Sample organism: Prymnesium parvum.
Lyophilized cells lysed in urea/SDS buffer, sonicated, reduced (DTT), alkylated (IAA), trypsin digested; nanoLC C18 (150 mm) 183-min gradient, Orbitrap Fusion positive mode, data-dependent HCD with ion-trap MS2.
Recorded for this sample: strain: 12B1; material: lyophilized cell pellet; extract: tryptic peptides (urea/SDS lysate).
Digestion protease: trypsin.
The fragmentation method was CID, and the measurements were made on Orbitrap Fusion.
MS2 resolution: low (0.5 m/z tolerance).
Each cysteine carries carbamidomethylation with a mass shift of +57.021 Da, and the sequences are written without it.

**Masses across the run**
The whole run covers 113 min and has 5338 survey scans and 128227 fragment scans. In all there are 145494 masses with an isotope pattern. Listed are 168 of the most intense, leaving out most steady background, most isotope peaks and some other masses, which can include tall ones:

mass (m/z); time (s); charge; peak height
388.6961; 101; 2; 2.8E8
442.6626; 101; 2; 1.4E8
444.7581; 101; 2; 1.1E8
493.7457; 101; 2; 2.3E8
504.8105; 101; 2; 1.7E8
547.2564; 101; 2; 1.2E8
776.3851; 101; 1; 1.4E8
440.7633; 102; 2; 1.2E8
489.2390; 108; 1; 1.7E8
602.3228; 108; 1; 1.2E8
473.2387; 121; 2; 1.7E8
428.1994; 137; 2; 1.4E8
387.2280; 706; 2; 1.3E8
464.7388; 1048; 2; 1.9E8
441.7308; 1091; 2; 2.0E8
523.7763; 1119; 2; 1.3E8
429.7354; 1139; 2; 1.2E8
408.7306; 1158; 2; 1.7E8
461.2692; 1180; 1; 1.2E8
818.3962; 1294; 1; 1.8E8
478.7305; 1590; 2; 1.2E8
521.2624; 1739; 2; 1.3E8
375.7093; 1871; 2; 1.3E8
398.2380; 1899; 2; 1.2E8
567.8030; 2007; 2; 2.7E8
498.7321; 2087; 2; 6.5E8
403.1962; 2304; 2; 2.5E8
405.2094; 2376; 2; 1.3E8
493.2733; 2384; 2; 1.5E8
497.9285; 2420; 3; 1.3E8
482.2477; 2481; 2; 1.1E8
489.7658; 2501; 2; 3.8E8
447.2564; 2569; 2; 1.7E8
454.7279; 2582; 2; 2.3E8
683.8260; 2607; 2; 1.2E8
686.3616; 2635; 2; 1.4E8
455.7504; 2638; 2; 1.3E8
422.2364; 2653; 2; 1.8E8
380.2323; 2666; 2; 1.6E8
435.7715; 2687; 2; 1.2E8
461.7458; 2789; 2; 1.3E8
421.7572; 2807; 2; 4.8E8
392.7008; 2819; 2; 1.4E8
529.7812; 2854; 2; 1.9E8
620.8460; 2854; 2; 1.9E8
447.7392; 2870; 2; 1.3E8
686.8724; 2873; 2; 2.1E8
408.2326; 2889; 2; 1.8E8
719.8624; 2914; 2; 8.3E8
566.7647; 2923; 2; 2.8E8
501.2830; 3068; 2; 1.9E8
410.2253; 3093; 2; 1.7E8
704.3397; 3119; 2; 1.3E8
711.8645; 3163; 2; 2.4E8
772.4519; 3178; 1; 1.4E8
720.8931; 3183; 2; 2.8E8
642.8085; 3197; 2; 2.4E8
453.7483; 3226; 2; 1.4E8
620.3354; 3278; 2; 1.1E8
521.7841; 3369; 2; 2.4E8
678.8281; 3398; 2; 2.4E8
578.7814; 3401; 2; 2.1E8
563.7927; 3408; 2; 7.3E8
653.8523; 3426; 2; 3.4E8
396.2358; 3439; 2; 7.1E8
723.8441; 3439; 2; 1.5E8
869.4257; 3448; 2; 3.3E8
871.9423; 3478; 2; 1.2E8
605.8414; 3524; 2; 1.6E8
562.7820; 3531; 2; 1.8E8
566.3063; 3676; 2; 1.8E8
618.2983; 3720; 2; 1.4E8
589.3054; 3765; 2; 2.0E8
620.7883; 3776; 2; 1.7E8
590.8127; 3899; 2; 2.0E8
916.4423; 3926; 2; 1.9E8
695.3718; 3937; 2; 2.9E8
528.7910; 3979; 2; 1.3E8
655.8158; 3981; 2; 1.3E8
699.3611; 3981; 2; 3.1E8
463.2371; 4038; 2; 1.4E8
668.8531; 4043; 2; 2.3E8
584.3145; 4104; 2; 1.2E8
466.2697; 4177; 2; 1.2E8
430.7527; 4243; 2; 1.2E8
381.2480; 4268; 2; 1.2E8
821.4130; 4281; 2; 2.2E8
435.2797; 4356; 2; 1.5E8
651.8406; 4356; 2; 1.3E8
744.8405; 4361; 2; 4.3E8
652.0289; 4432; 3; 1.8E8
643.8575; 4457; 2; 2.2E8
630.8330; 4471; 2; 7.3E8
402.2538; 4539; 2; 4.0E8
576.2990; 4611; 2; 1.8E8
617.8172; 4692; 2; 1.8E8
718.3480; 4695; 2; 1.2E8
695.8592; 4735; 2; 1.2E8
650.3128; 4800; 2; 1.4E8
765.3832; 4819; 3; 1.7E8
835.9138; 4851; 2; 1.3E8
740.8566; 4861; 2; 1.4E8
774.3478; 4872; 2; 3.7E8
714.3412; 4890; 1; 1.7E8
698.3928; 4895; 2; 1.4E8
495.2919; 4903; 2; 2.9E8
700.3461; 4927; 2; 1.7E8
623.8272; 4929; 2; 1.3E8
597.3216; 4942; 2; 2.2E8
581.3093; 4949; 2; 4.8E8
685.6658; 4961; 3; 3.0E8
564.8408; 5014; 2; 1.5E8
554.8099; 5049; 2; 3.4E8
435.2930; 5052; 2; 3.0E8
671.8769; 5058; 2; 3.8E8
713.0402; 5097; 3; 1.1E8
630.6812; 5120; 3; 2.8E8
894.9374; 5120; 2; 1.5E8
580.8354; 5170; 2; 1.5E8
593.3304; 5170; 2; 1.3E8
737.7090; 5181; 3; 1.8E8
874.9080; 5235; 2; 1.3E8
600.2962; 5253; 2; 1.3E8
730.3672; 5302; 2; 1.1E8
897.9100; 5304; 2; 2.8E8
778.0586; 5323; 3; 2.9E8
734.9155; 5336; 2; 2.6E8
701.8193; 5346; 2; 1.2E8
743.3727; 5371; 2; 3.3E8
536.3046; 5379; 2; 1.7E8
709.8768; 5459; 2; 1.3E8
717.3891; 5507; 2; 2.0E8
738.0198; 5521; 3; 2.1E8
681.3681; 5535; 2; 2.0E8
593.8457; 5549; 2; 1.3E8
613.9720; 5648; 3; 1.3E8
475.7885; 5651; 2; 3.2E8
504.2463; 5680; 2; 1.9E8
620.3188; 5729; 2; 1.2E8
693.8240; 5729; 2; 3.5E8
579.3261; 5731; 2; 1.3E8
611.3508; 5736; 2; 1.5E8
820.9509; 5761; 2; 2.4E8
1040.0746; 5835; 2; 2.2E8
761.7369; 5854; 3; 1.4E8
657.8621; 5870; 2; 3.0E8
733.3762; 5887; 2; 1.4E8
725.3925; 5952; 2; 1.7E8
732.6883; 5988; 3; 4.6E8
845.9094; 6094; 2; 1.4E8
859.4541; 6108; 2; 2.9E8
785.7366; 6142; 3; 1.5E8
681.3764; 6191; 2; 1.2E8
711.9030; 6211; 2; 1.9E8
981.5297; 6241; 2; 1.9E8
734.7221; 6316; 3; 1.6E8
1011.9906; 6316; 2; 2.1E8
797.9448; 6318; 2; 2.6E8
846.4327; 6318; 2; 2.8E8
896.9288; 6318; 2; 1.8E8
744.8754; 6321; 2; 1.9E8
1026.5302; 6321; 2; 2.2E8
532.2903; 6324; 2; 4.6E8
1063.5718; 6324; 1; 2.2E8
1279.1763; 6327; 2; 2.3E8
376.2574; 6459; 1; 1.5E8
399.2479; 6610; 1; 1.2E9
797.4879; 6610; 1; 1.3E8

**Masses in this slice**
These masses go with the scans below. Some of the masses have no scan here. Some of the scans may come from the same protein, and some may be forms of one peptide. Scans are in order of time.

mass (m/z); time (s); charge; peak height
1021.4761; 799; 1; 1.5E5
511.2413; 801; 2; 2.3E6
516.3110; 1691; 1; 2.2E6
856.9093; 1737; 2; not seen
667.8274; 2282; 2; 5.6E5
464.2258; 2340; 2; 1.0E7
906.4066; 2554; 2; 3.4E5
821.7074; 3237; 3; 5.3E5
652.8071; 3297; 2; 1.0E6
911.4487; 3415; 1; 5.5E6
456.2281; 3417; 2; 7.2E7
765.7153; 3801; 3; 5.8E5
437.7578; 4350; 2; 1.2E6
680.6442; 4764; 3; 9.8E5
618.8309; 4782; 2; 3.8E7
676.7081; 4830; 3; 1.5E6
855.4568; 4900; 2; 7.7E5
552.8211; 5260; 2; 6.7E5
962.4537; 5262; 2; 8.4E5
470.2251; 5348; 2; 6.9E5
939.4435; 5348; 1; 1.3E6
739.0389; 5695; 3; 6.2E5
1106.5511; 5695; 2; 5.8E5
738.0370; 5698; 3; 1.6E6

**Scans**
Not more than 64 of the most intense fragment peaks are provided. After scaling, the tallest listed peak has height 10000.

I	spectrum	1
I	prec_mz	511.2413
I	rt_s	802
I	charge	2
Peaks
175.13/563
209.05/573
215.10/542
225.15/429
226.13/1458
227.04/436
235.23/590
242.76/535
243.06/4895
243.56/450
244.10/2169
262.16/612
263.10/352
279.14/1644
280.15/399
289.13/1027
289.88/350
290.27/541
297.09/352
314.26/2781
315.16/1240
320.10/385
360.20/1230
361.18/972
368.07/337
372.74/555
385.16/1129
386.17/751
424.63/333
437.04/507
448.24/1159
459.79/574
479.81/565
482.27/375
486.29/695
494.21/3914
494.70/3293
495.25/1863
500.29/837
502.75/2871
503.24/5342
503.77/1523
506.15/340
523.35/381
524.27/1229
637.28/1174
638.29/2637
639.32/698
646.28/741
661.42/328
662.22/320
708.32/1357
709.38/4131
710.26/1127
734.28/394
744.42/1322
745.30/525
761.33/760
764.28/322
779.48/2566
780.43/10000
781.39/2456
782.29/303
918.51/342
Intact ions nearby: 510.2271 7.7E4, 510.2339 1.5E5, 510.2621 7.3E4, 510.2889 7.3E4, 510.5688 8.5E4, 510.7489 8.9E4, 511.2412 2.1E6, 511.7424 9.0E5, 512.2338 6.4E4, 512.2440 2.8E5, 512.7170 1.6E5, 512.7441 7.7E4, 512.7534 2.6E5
Peak identities:
243.06 → b(2)
314.26 → b(3)
779.48 → y(7)
226.13 → b(2)-NH3
708.32 → y(6)
360.20 → y(3)
637.28 → y(5)
385.16 → b(4)
289.13 → y(2)
761.33 → y(7)-H2O
262.16 → y(4)²⁺
175.13 → y(1)
215.10 → a(2)
225.15 → b(2)-H2O
523.35 → y(4)
482.27 → b(5)-NH3
297.09 → b(3)-NH3
506.15 → y(4)-NH3
368.07 → b(4)-NH3
662.22 → b(6)
Likeliest peptide: NQAANYANR, very high
Protein: Eukaryotic translation initiation factor 3 subunit D (AB1Y20_009702, A0AB34K1L3)

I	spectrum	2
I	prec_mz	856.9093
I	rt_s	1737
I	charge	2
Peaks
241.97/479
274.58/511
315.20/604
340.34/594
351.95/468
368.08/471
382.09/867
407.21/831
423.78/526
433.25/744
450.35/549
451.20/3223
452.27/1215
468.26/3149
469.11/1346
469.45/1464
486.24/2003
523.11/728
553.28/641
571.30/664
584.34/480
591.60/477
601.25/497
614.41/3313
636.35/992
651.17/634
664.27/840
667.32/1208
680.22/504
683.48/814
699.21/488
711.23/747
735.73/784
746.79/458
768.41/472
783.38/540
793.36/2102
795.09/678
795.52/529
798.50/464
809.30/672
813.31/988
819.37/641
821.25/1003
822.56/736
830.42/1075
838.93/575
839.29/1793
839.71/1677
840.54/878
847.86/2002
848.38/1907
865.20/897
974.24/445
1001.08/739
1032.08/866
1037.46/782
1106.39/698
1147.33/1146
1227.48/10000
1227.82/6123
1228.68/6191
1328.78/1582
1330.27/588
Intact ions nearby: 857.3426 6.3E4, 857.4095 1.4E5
Peak identities:
1227.48 → y(13)
614.41 → y(13)²⁺
468.26 → b(6)-H2O
486.24 → b(6)
847.86 → prec-H2O²⁺
1328.78 → y(14)
830.42 → b(10)-H2O
821.25 → y(18)²⁺
636.35 → y(6)
865.20 → y(9)
433.25 → y(9)²⁺
315.20 → y(3)-H2O
680.22 → b(8)
368.08 → b(5)-NH3
Likeliest peptide: ANGAATPPPAASASTDASR, high
Protein: Rab-GAP TBC domain-containing protein (AB1Y20_013312, A0AB34ILA9)

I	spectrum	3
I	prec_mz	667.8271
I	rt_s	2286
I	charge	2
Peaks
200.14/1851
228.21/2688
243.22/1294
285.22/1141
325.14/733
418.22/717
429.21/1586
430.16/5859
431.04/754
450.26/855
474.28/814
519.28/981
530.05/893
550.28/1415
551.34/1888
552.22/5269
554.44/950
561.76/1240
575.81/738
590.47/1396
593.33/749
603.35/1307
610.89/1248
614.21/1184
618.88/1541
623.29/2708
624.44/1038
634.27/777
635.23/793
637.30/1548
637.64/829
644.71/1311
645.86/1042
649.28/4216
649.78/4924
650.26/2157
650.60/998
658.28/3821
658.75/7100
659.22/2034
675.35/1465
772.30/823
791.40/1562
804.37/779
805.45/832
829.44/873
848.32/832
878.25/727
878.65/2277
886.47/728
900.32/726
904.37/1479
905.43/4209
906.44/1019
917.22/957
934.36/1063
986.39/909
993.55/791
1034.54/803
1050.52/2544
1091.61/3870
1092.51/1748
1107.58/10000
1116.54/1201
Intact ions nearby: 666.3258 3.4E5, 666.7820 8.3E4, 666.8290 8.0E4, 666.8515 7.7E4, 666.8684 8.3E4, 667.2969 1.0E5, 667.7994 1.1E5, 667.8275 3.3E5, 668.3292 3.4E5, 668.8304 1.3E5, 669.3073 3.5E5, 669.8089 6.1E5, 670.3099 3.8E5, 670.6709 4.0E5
Peak identities:
1107.58 → y(12)
658.75 → prec-H2O²⁺
228.21 → b(2)
1050.52 → y(11)
878.65 → y(9)
200.14 → a(2)
429.21 → a(5)
791.40 → y(8)
590.47 → y(6)
603.35 → a(7)
243.22 → y(2)-NH3
610.89 → y(13)²⁺
614.21 → b(7)-NH3
285.22 → b(3)
519.28 → y(5)
554.44 → y(12)²⁺
986.39 → b(11)-H2O
993.55 → y(10)
325.14 → b(4)-NH3
900.32 → b(10)-NH3
418.22 → y(4)
Likeliest peptide: NLGGDSSNATSAIK, very high
Protein: EF-hand domain-containing protein (AB1Y20_002764, A0AB34JBQ6)

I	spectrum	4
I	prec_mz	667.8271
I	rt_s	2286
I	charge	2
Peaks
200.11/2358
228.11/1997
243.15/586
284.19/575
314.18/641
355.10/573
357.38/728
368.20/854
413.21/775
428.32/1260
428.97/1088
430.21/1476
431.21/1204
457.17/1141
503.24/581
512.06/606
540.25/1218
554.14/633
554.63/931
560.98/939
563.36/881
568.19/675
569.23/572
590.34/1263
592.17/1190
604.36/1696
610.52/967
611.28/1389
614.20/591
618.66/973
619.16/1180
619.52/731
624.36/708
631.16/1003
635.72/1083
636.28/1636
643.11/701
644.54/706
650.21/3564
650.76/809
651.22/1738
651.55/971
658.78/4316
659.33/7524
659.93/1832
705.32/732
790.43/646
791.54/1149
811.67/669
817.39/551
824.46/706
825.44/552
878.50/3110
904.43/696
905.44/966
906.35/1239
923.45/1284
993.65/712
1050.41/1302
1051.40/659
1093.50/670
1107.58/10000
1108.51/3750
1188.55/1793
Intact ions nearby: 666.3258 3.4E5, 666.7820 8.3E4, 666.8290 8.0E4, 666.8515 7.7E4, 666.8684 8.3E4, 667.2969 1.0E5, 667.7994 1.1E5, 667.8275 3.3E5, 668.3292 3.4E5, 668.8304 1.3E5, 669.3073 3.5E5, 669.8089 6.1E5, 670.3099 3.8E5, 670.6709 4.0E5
Same precursor as scan 3 and at about the same time. Shared peaks include scan 3's b(2), y(6), y(8), y(9), y(11), y(12) and y(13)²⁺.
Peak identities:
1107.58 → y(12)
658.78 → prec-H2O²⁺
1108.51 → y(12) M+1
878.50 → y(9)
200.11 → a(2)
228.11 → b(2)
1188.55 → b(13)
611.28 → y(13)²⁺
1050.41 → y(11)
590.34 → y(6)
791.54 → y(8)
457.17 → b(5)
631.16 → b(7)
1051.40 → y(11) M+1
614.20 → b(7)-NH3
243.15 → y(2)-NH3
Likeliest peptide: NLGGDSSNATSAIK, very high
Protein: EF-hand domain-containing protein (AB1Y20_002764, A0AB34JBQ6)

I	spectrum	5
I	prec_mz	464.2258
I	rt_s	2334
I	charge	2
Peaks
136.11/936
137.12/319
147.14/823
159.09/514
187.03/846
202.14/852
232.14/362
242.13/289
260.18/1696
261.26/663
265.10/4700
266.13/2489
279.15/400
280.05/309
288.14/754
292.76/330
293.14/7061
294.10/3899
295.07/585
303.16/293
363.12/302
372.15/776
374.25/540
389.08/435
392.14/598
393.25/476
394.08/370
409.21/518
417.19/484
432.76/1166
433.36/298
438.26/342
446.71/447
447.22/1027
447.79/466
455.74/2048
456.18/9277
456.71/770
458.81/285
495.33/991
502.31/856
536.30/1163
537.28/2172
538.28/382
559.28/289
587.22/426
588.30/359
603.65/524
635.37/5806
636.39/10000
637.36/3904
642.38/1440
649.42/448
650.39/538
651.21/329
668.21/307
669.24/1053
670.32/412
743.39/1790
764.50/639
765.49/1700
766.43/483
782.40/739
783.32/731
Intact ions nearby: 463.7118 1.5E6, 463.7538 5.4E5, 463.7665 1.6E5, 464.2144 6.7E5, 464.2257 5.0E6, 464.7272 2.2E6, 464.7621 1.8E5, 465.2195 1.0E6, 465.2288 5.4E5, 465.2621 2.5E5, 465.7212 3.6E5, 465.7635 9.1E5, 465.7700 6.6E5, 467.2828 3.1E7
Peak identities:
456.18 → prec-NH3²⁺
293.14 → b(2)
635.37 → y(5)
265.10 → a(2)
260.18 → y(2)
536.30 → y(4)
147.14 → y(1)
764.50 → y(6)
392.14 → b(3)
668.21 → b(5)
Likeliest peptide: YEVM[Oxidation]EIK, very high
Protein: Uncharacterized protein (AB1Y20_019997, A0AB34JTY3)

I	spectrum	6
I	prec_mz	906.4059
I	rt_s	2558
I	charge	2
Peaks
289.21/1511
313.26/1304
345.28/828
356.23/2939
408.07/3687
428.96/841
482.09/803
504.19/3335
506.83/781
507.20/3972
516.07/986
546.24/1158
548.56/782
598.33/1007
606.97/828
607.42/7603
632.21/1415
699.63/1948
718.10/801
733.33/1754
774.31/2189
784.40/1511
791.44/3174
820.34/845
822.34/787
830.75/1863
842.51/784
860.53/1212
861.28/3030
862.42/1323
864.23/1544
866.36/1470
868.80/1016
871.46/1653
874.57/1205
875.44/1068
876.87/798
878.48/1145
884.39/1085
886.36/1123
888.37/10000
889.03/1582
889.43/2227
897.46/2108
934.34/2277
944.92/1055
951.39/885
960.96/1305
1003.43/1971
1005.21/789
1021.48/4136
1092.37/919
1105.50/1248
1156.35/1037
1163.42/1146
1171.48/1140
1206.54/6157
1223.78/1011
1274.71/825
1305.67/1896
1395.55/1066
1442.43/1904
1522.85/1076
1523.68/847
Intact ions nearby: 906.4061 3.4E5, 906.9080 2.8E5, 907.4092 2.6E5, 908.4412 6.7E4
Peak identities:
1206.54 → y(13)
1021.48 → y(11)
507.20 → b(4)
408.07 → b(3)
504.19 → y(6)
791.44 → b(7)
861.28 → b(8)-NH3
934.34 → y(10)
774.31 → b(7)-NH3
897.46 → prec-H2O²⁺
1003.43 → y(11)-H2O
1305.67 → y(14)
733.33 → y(8)
289.21 → y(3)
784.40 → y(16)²⁺
632.21 → y(7)
862.42 → b(8)-NH3 M+1
860.53 → b(8)-H2O
1163.42 → b(11)-NH3
878.48 → b(8)
1395.55 → b(13)
1092.37 → y(12)
820.34 → y(9)
Likeliest peptide: DEYVVNASNSTQSGAGGR, very high
Protein: Serine/threonine-protein phosphatase (AB1Y20_015280, A0AB34K029)

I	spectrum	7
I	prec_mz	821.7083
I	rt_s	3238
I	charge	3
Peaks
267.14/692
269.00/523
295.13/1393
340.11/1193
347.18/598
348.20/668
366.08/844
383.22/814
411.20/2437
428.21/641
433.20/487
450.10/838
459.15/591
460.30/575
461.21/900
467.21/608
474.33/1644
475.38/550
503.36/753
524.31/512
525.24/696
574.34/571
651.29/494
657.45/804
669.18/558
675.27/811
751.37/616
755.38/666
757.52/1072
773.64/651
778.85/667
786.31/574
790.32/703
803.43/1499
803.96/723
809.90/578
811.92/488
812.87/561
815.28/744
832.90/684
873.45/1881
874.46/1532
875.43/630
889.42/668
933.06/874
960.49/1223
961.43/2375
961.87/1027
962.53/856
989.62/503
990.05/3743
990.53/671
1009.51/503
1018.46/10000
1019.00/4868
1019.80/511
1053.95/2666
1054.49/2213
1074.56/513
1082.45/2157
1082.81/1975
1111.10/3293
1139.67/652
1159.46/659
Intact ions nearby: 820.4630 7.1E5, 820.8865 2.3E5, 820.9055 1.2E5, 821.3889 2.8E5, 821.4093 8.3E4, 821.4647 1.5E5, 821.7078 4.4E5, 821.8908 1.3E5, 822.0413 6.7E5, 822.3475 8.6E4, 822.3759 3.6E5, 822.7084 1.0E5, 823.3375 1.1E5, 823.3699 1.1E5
Peak identities:
1018.46 → y(20)²⁺
990.05 → y(19)²⁺
1111.10 → y(23)²⁺
1053.95 → y(21)²⁺
411.20 → b(6)-NH3
961.43 → y(18)²⁺
1082.45 → y(22)²⁺
340.11 → b(5)-NH3
933.06 → y(17)²⁺
675.27 → y(12)²⁺
790.32 → y(7)
525.24 → b(8)-NH3
832.90 → y(15)²⁺
990.53 → y(9)
889.42 → y(16)²⁺
428.21 → b(6)
467.21 → b(7)-H2O
669.18 → b(10)-NH3
524.31 → b(8)-H2O
Likeliest peptide: AGNGGAGGGSLVESETEEASSTRPDK, very high
Protein: Rab-GAP TBC domain-containing protein (AB1Y20_013312, A0AB34ILA9)

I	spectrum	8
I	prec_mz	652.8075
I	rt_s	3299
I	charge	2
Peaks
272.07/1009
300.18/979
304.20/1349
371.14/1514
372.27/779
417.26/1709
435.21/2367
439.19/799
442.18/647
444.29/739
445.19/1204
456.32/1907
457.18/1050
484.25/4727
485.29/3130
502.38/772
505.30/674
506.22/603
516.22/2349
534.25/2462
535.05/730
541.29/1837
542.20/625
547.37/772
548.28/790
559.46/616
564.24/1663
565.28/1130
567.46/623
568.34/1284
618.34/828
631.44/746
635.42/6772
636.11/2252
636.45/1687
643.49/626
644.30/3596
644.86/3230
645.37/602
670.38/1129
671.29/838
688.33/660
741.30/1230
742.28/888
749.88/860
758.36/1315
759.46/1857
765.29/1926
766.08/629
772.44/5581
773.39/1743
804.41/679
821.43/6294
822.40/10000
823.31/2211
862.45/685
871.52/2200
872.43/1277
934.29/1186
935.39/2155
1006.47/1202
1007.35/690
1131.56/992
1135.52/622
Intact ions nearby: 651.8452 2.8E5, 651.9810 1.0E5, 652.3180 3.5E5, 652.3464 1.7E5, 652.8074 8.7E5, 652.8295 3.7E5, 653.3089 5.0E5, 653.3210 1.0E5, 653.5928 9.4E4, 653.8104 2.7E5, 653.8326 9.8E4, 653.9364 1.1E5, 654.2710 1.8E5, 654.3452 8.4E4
Peak identities:
635.42 → y(5)
821.43 → y(7)
484.25 → b(5)
644.30 → prec-H2O²⁺
435.21 → y(3)
456.32 → a(5)
541.29 → b(6)
417.26 → y(3)-H2O
564.24 → y(4)
371.14 → b(4)
304.20 → y(2)
741.30 → b(8)
934.29 → y(8)
670.38 → b(7)
272.07 → a(3)
300.18 → b(3)
618.34 → y(5)-NH3
547.37 → y(4)-NH3
804.41 → y(7)-NH3
542.20 → b(6) M+1
Likeliest peptide: VAEALGEAEMER, very high
Protein: Vacuolar protein sorting-associated protein 51 homolog (AB1Y20_016663, A0AB34IBC8)

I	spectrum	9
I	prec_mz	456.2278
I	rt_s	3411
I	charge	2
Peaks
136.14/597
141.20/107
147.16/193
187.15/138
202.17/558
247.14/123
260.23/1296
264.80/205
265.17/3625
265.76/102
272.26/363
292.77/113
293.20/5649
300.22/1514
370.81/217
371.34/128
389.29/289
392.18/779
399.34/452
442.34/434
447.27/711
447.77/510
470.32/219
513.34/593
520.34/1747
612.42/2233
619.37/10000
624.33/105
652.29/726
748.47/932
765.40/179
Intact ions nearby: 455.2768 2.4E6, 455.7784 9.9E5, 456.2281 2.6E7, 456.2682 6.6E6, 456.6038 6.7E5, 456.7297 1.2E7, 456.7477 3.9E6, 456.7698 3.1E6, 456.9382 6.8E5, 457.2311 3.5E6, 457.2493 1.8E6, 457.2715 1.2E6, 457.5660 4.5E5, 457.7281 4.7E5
Compared with scan 5, the neutral mass is about 16.00 Da lighter. Recurring here: that scan's b(2), b(3), y(1) and y(2). Moved by the same mass: that scan's b(5) to 652.29, y(4) to 520.34, y(5) to 619.37, y(6) to 748.47.
Peak identities:
619.37 → y(5)
293.20 → b(2)
265.17 → a(2)
520.34 → y(4)
260.23 → y(2)
748.47 → y(6)
392.18 → b(3)
652.29 → b(5)
447.27 → prec-H2O²⁺
389.29 → y(3)
147.16 → y(1)
765.40 → b(6)
Likeliest peptide: YEVMEIK, very high
Protein: Uncharacterized protein (AB1Y20_019997, A0AB34JTY3)

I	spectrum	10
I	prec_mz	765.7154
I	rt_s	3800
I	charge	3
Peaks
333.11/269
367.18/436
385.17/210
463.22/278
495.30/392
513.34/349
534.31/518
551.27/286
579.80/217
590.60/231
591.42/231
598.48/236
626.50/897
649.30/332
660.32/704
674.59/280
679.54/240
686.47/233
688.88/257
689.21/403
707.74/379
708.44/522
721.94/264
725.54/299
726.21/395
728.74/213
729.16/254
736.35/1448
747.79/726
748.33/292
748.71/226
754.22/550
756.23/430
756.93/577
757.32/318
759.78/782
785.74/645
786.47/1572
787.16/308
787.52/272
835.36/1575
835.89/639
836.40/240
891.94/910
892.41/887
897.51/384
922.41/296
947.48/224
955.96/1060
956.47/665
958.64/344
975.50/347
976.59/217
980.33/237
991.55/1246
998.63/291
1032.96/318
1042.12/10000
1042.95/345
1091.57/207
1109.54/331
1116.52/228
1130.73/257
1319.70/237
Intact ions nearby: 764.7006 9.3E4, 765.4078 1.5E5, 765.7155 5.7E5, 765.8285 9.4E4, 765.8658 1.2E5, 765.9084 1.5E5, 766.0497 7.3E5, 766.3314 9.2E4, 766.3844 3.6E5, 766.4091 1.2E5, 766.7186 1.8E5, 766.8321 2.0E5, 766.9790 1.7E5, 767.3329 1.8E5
Peak identities:
1042.12 → y(19)²⁺
835.36 → y(15)²⁺
736.35 → y(7)
991.55 → y(18)²⁺
955.96 → y(17)²⁺
891.94 → y(16)²⁺
626.50 → b(6)
660.32 → y(12)²⁺
708.44 → b(7)-NH3
534.31 → y(5)
495.30 → b(5)-H2O
513.34 → b(5)
958.64 → b(9)-H2O
649.30 → y(6)
1109.54 → y(10)
725.54 → b(7)
463.22 → y(4)
980.33 → y(9)
1319.70 → y(12)
385.17 → b(4)
Likeliest peptide: IVTAQIVNHPLEDESDASQTK, very high
Protein: Ras-related protein Rab-28 (AB1Y20_015291, A0AB34K0Z2)

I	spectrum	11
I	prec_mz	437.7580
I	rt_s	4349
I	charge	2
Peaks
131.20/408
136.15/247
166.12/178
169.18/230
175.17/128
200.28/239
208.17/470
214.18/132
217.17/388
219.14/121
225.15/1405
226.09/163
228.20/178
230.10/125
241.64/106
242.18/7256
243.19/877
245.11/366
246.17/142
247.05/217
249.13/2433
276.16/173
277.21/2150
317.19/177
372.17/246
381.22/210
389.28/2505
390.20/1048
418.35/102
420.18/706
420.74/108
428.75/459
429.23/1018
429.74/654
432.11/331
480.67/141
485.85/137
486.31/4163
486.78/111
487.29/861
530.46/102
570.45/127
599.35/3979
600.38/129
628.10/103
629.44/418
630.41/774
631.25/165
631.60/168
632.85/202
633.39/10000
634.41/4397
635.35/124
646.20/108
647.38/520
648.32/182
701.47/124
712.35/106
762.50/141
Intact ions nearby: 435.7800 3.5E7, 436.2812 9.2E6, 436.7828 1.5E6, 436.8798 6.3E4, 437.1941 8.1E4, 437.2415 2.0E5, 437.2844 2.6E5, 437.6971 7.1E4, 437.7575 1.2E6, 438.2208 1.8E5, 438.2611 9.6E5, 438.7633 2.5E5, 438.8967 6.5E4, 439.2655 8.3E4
Peak identities:
633.39 → y(5)
242.18 → b(2)
634.41 → y(5) M+1
486.31 → y(4)
599.35 → b(5)
389.28 → y(3) or b(3)
225.15 → b(2)-NH3
428.75 → prec-H2O²⁺
381.22 → y(6)²⁺
600.38 → b(5) M+1
Likeliest peptide: LQFPLTR, high
Protein: Serine/threonine-protein phosphatase (AB1Y20_015280, A0AB34K029)

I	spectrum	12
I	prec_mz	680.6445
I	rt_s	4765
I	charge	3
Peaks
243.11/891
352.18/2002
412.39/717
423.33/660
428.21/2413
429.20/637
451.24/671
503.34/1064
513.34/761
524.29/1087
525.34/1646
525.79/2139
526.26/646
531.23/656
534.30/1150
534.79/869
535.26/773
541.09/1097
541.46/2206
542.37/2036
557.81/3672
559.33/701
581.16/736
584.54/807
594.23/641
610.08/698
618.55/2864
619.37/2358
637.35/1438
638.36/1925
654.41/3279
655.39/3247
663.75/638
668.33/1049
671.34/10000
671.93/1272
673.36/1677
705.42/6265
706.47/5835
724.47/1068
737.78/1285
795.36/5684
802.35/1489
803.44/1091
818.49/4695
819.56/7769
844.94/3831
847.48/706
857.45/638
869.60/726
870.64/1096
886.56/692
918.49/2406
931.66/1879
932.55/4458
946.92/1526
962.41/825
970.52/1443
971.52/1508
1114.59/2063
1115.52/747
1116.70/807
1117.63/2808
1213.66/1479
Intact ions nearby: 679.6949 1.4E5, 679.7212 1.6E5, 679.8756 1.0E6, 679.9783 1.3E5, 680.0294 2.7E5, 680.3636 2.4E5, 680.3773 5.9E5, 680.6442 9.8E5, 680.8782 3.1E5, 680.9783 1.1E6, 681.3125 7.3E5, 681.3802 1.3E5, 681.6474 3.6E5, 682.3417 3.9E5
Peak identities:
795.36 → y(14)²⁺
844.94 → y(15)²⁺
918.49 → y(16)²⁺
352.18 → b(3)
673.36 → y(12)²⁺
946.92 → y(17)²⁺
737.78 → y(13)²⁺
962.41 → y(8)
847.48 → y(7)
451.24 → b(4)
423.33 → a(4)
Likeliest peptide: FGFVDEGGRIDEDEEVAR, high
Protein: Rab-GAP TBC domain-containing protein (AB1Y20_013312, A0AB34ILA9)

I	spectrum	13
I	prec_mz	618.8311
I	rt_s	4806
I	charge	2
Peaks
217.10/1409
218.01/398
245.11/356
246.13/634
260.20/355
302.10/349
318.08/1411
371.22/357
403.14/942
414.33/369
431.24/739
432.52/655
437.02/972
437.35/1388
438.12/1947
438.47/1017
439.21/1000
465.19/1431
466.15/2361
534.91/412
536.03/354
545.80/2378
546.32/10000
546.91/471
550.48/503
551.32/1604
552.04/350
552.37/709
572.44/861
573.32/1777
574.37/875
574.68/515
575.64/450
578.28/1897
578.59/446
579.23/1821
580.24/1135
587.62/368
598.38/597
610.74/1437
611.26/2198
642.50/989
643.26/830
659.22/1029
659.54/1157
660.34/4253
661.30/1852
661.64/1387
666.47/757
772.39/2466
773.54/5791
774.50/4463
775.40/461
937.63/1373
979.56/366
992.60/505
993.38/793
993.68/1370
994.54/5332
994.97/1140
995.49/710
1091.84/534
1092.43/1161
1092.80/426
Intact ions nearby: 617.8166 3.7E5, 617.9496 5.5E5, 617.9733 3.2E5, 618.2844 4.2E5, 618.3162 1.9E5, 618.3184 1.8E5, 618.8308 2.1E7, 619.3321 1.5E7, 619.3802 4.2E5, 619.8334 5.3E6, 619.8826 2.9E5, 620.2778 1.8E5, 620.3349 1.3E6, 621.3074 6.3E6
Peak identities:
772.39 → y(8)
578.28 → b(5)
465.19 → b(4)
217.10 → a(2)
659.54 → y(7)
572.44 → y(6)
992.60 → y(10)
550.48 → a(5)
371.22 → y(4)-NH3
245.11 → b(2)
260.20 → y(2)
302.10 → b(3)
Likeliest peptide: FPGYLSPSAGLK, high
Protein: Uncharacterized protein (AB1Y20_019997, A0AB34JTY3)

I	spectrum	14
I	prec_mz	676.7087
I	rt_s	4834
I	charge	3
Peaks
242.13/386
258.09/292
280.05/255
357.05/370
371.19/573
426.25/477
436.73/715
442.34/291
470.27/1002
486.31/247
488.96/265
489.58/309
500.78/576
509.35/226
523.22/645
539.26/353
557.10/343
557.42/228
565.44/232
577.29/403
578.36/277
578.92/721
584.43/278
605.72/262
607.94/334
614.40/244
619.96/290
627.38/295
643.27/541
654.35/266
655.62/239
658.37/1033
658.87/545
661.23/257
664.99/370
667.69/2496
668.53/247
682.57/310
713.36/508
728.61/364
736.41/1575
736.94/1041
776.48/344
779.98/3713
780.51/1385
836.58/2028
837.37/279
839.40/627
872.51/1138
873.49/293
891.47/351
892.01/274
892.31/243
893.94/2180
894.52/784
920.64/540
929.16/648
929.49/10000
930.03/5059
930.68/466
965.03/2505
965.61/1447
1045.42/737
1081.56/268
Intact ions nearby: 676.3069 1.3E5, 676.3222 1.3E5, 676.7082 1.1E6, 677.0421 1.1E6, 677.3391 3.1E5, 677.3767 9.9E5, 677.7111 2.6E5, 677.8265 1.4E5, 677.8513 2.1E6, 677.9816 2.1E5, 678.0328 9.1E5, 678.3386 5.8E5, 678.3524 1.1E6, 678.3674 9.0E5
Peak identities:
929.49 → y(18)²⁺
779.98 → y(15)²⁺
965.03 → y(19)²⁺
893.94 → y(17)²⁺
836.58 → y(16)²⁺
736.41 → y(14)²⁺
872.51 → y(8)
658.37 → y(12)²⁺
470.27 → b(5)
578.92 → b(12)²⁺
713.36 → b(8)
242.13 → b(3)
539.26 → b(6)-H2O
607.94 → y(11)²⁺
627.38 → b(13)²⁺
873.49 → y(8) M+1
614.40 → b(7)
557.42 → b(6)
Likeliest peptide: VAADLSGVTLTKPEIEVASK, very high
Protein: Ras-related protein Rab-28 (AB1Y20_015291, A0AB34K0Z2)

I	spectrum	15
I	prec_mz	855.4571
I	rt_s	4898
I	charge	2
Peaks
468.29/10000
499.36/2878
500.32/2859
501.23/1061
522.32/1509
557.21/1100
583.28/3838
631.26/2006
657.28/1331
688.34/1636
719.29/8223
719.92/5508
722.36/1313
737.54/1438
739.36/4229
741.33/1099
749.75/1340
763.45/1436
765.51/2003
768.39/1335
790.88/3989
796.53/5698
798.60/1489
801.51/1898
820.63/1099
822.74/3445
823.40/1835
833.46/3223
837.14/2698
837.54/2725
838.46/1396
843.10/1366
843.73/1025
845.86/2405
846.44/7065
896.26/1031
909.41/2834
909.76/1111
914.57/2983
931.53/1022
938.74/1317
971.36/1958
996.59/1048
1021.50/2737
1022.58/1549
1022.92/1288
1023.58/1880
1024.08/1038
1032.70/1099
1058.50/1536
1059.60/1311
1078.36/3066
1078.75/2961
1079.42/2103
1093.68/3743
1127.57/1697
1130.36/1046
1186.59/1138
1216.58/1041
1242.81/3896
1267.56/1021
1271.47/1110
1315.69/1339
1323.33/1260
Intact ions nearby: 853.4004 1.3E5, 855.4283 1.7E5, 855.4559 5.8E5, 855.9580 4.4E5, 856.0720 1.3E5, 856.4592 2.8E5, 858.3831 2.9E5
Peak identities:
468.29 → y(4)
846.44 → prec-H2O²⁺
796.53 → y(8)
739.36 → y(7)
1242.81 → b(14)
583.28 → y(5)
1093.68 → y(11)
914.57 → b(10)
909.41 → y(9)
971.36 → b(11)
801.51 → b(9)
1127.57 → b(13)
688.34 → b(8)
722.36 → y(7)-NH3
Likeliest peptide: STNSGAVAIIGGVDPPVR, high
Protein: Serine/threonine-protein phosphatase (AB1Y20_015280, A0AB34K029)

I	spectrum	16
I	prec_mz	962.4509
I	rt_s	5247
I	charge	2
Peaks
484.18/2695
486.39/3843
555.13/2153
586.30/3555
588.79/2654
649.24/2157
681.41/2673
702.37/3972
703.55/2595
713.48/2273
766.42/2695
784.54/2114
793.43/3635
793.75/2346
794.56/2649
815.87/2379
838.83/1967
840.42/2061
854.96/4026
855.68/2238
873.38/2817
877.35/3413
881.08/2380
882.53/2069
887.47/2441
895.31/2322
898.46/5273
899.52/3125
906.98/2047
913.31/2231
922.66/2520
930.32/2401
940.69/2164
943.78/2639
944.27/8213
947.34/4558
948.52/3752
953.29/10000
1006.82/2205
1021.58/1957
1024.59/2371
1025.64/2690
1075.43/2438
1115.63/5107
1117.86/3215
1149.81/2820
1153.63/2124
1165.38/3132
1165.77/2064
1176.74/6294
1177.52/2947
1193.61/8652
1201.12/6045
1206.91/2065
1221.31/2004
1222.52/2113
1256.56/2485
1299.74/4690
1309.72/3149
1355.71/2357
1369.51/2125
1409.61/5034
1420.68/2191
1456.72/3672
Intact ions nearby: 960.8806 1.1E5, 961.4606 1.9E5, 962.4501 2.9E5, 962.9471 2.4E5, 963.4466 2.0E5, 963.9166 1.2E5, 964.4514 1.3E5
Peak identities:
953.29 → prec-H2O²⁺
1409.61 → y(12)
702.37 → y(6)
486.39 → y(4)
1309.72 → b(12)
1149.81 → y(10)
1420.68 → b(13)-H2O
784.54 → y(7)-NH3
1222.52 → b(11)
1021.58 → y(9)
Likeliest peptide: ASQDLMEQYGVSEPELK, high
Protein: EF-hand domain-containing protein (AB1Y20_002764, A0AB34JBQ6)

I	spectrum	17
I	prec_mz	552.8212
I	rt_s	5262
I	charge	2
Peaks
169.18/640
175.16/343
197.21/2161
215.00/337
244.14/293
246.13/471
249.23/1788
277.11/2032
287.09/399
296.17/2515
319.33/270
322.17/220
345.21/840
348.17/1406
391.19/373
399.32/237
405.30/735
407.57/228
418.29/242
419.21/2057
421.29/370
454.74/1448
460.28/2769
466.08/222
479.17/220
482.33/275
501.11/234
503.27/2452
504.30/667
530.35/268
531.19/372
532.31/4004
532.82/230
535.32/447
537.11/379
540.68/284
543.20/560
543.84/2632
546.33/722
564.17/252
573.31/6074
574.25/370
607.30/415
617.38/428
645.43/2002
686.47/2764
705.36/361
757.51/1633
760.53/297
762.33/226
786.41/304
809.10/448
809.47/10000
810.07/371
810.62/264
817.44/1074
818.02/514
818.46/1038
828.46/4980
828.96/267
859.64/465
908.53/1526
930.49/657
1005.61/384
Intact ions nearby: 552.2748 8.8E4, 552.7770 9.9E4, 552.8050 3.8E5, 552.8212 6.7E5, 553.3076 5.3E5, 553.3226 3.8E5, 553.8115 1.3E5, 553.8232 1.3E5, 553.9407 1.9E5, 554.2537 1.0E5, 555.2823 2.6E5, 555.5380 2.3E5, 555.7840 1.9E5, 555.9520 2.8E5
Peak identities:
573.31 → y(5)
828.46 → y(8)
532.31 → b(5)
460.28 → y(4)
686.47 → y(6)
543.84 → prec-H2O²⁺
419.21 → b(4)
277.11 → b(2)
645.43 → b(6)
249.23 → a(2)
757.51 → y(7)
348.17 → b(3)
345.21 → y(3)
930.49 → b(9)
246.13 → y(2)
617.38 → a(6)
391.19 → a(4)
574.25 → y(5) M+1
175.16 → y(1)
760.53 → b(7)
Likeliest peptide: LYAAILDVAR, very high
Protein: Vacuolar protein sorting-associated protein 51 homolog (AB1Y20_016663, A0AB34IBC8)

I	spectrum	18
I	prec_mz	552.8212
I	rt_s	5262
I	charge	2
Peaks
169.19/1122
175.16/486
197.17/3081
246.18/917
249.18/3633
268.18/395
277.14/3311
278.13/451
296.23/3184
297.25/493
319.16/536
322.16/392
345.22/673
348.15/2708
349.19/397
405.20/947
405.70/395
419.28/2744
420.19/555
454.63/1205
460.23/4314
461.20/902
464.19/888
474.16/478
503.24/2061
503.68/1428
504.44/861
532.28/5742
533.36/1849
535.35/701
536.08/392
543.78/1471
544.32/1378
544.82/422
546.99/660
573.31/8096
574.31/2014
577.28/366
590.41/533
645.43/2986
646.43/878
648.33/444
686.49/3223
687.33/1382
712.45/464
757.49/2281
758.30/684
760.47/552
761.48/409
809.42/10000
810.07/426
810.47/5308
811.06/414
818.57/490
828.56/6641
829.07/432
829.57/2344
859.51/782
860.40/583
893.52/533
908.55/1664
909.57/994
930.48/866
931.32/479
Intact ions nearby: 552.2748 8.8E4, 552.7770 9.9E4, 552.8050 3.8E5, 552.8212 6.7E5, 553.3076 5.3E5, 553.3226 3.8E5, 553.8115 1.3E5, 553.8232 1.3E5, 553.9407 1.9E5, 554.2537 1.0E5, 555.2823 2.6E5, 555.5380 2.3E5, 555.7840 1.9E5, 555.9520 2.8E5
Same precursor as scan 17 and at about the same time. Shared peaks include scan 17's y(1), y(2), y(3), y(4), y(5), y(6), y(7) and y(8).
Peak identities:
573.31 → y(5)
828.56 → y(8)
532.28 → b(5)
460.23 → y(4)
249.18 → a(2)
277.14 → b(2)
686.49 → y(6)
645.43 → b(6)
419.28 → b(4)
348.15 → b(3)
757.49 → y(7)
574.31 → y(5) M+1
533.36 → b(5) M+1
543.78 → prec-H2O²⁺
687.33 → y(6) M+1
246.18 → y(2)
461.20 → y(4) M+1
646.43 → b(6) M+1
930.48 → b(9)
859.51 → b(8)
758.30 → y(7) M+1
345.22 → y(3)
420.19 → b(4) M+1
760.47 → b(7)
175.16 → y(1)
931.32 → b(9) M+1
Likeliest peptide: LYAAILDVAR, very high
Protein: Vacuolar protein sorting-associated protein 51 homolog (AB1Y20_016663, A0AB34IBC8)

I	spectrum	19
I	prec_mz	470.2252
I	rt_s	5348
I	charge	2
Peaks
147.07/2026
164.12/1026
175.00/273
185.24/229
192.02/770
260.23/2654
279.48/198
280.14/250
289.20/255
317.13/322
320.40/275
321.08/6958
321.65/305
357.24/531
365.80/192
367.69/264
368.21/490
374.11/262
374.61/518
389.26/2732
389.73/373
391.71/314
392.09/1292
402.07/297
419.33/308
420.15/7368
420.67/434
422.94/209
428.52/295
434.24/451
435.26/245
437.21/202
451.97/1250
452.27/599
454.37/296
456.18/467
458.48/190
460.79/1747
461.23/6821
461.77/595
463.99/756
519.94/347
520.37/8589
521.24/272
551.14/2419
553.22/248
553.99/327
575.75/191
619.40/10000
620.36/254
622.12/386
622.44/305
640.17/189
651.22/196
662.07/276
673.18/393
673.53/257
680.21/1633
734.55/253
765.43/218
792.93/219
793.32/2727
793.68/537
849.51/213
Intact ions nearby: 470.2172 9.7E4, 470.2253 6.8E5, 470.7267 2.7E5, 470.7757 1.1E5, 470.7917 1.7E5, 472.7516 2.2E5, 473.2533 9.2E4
Compared with scan 9, this peptide measures about 27.99 Da heavier. Recurring here: scan 9's y(1), y(2), y(3), y(4) and y(5). Moved by the same mass: scan 9's b(2) to 321.08, b(3) to 420.15, b(5) to 680.21, b(6) to 793.32.
Peak identities:
619.40 → y(5)
520.37 → y(4)
420.15 → b(3)
321.08 → b(2)
461.23 → prec-H2O²⁺
389.26 → y(3)
793.32 → b(6)
260.23 → y(2)
551.14 → b(4)
147.07 → y(1)
680.21 → b(5)
392.09 → a(3)
164.12 → a(1)
192.02 → b(1)
402.07 → b(3)-H2O
521.24 → y(4) M+1
620.36 → y(5) M+1
Likeliest peptide: [Formyl]-YEVMEIK, high
Protein: Uncharacterized protein (AB1Y20_019997, A0AB34JTY3)

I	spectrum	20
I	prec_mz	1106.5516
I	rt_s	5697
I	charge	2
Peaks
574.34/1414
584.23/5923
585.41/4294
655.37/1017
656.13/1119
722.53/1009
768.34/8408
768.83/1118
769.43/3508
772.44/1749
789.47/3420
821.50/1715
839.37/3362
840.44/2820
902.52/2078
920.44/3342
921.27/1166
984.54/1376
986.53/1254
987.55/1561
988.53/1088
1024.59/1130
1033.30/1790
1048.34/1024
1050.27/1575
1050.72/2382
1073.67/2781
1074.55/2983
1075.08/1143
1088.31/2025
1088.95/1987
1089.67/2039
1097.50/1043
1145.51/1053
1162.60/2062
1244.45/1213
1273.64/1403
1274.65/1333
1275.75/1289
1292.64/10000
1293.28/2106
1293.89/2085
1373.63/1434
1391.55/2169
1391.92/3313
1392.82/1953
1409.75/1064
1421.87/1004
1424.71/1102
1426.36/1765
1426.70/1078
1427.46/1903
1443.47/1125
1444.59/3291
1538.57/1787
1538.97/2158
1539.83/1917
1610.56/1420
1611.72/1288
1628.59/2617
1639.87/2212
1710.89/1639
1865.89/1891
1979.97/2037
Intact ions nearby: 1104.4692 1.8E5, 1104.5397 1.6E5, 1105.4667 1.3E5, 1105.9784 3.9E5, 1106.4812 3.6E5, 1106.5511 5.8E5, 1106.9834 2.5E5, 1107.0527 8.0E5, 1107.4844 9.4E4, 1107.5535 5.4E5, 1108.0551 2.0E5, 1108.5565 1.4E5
Peak identities:
1292.64 → y(11)
789.47 → y(7)
920.44 → b(8)
1391.92 → y(12)
1050.72 → y(9)
1639.87 → y(14)
902.52 → b(8)-H2O
1162.60 → b(10)
1392.82 → y(12) M+1
1865.89 → b(16)
772.44 → y(7)-NH3
821.50 → b(7)
1710.89 → y(15)
1050.27 → y(18)²⁺
574.34 → y(5)
984.54 → y(17)²⁺
921.27 → b(8) M+1
1145.51 → b(10)-NH3
1097.50 → prec-H2O²⁺
Likeliest peptide: LMQEATFVNQNFSQQVLSK, very high
Protein: Eukaryotic translation initiation factor 3 subunit D (AB1Y20_009702, A0AB34K1L3)

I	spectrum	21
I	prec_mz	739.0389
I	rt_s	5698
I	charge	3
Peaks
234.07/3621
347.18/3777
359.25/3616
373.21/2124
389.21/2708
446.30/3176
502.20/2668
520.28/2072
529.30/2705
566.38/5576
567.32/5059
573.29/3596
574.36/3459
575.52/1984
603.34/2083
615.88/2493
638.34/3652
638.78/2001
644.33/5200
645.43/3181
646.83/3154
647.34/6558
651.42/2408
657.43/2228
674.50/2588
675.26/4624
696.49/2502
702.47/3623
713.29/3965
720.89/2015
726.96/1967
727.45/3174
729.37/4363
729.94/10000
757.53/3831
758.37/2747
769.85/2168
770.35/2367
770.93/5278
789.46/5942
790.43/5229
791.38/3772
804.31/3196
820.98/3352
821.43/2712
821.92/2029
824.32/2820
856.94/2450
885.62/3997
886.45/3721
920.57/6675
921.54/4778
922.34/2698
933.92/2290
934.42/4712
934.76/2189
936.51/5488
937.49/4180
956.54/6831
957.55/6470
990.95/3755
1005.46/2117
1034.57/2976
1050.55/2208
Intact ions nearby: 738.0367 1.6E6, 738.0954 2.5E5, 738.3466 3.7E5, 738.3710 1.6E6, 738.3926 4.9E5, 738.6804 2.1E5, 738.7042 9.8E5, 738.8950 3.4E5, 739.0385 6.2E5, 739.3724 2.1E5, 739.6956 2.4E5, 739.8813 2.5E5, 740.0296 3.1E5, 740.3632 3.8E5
Peak identities:
920.57 → y(16)²⁺ or b(8)
789.46 → y(7)
936.51 → y(8)
937.49 → y(8) M+1
347.18 → y(3)
702.47 → y(6)
234.07 → y(2)
573.29 → b(5)
446.30 → y(4)
646.83 → y(11)²⁺
1034.57 → b(9)
821.43 → b(7)
502.20 → b(4)
674.50 → b(6)
696.49 → y(12)²⁺
770.35 → y(13)²⁺
933.92 → b(16)²⁺
1050.55 → y(9)
373.21 → b(3)
638.78 → b(11)²⁺
Likeliest peptide: LMQEATFVNQNFSQQVLSK isolated at M+3, very high
Protein: Eukaryotic translation initiation factor 3 subunit D (AB1Y20_009702, A0AB34K1L3)

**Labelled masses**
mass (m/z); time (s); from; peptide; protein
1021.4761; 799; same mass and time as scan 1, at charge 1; NQAANYANR; Eukaryotic translation initiation factor 3 subunit D (A0AB34K1L3)
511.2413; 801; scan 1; NQAANYANR; Eukaryotic translation initiation factor 3 subunit D (A0AB34K1L3)
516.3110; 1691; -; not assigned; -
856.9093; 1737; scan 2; ANGAATPPPAASASTDASR; Rab-GAP TBC domain-containing protein (A0AB34ILA9)
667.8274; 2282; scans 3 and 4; NLGGDSSNATSAIK; EF-hand domain-containing protein (A0AB34JBQ6)
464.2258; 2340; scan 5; YEVM[Oxidation]EIK; Uncharacterized protein (A0AB34JTY3)
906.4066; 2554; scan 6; DEYVVNASNSTQSGAGGR; Serine/threonine-protein phosphatase (A0AB34K029)
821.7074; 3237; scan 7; AGNGGAGGGSLVESETEEASSTRPDK; Rab-GAP TBC domain-containing protein (A0AB34ILA9)
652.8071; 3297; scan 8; VAEALGEAEMER; Vacuolar protein sorting-associated protein 51 homolog (A0AB34IBC8)
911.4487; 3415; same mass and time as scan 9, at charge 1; YEVMEIK; Uncharacterized protein (A0AB34JTY3)
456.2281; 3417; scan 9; YEVMEIK; Uncharacterized protein (A0AB34JTY3)
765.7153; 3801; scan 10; IVTAQIVNHPLEDESDASQTK; Ras-related protein Rab-28 (A0AB34K0Z2)
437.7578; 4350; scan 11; LQFPLTR; Serine/threonine-protein phosphatase (A0AB34K029)
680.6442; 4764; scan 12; FGFVDEGGRIDEDEEVAR; Rab-GAP TBC domain-containing protein (A0AB34ILA9)
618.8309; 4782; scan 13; FPGYLSPSAGLK; Uncharacterized protein (A0AB34JTY3)
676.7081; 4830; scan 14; VAADLSGVTLTKPEIEVASK; Ras-related protein Rab-28 (A0AB34K0Z2)
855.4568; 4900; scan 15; STNSGAVAIIGGVDPPVR; Serine/threonine-protein phosphatase (A0AB34K029)
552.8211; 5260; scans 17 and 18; LYAAILDVAR; Vacuolar protein sorting-associated protein 51 homolog (A0AB34IBC8)
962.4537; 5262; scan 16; ASQDLMEQYGVSEPELK; EF-hand domain-containing protein (A0AB34JBQ6)
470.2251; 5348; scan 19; [Formyl]-YEVMEIK; Uncharacterized protein (A0AB34JTY3)
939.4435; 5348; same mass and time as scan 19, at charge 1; [Formyl]-YEVMEIK; Uncharacterized protein (A0AB34JTY3)
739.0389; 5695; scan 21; LMQEATFVNQNFSQQVLSK isolated at M+3; Eukaryotic translation initiation factor 3 subunit D (A0AB34K1L3)
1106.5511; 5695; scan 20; LMQEATFVNQNFSQQVLSK; Eukaryotic translation initiation factor 3 subunit D (A0AB34K1L3)
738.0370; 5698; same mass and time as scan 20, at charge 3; LMQEATFVNQNFSQQVLSK; Eukaryotic translation initiation factor 3 subunit D (A0AB34K1L3)

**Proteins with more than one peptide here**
- Scans 1, 20 and 21: 2 peptides of Eukaryotic translation initiation factor 3 subunit D (AB1Y20_009702, A0AB34K1L3). These scans cover residues 144-152 and 320-338 of its 561 residues.
- Scans 2, 7 and 12: 3 peptides of Rab-GAP TBC domain-containing protein (AB1Y20_013312, A0AB34ILA9). These scans cover residues 93-111, 159-184 and 270-287 of its 610 residues.
- Scans 3, 4 and 16: 2 peptides of EF-hand domain-containing protein (AB1Y20_002764, A0AB34JBQ6). These scans cover residues 155-171 and 305-318 of its 407 residues.
- Scans 5, 9, 13 and 19: 2 peptides of Uncharacterized protein (AB1Y20_019997, A0AB34JTY3). These scans cover residues 77-83 and 104-115 of its 229 residues.
- Scans 6, 11 and 15: 3 peptides of Serine/threonine-protein phosphatase (AB1Y20_015280, A0AB34K029). These scans cover residues 118-124, 306-323 and 425-442 of its 782 residues.
- Scans 8, 17 and 18: 2 peptides of Vacuolar protein sorting-associated protein 51 homolog (AB1Y20_016663, A0AB34IBC8). These scans cover residues 398-409 and 480-489 of its 763 residues.
- Scans 10 and 14: 2 peptides of Ras-related protein Rab-28 (AB1Y20_015291, A0AB34K0Z2). These scans cover residues 206-246 of its 264 residues.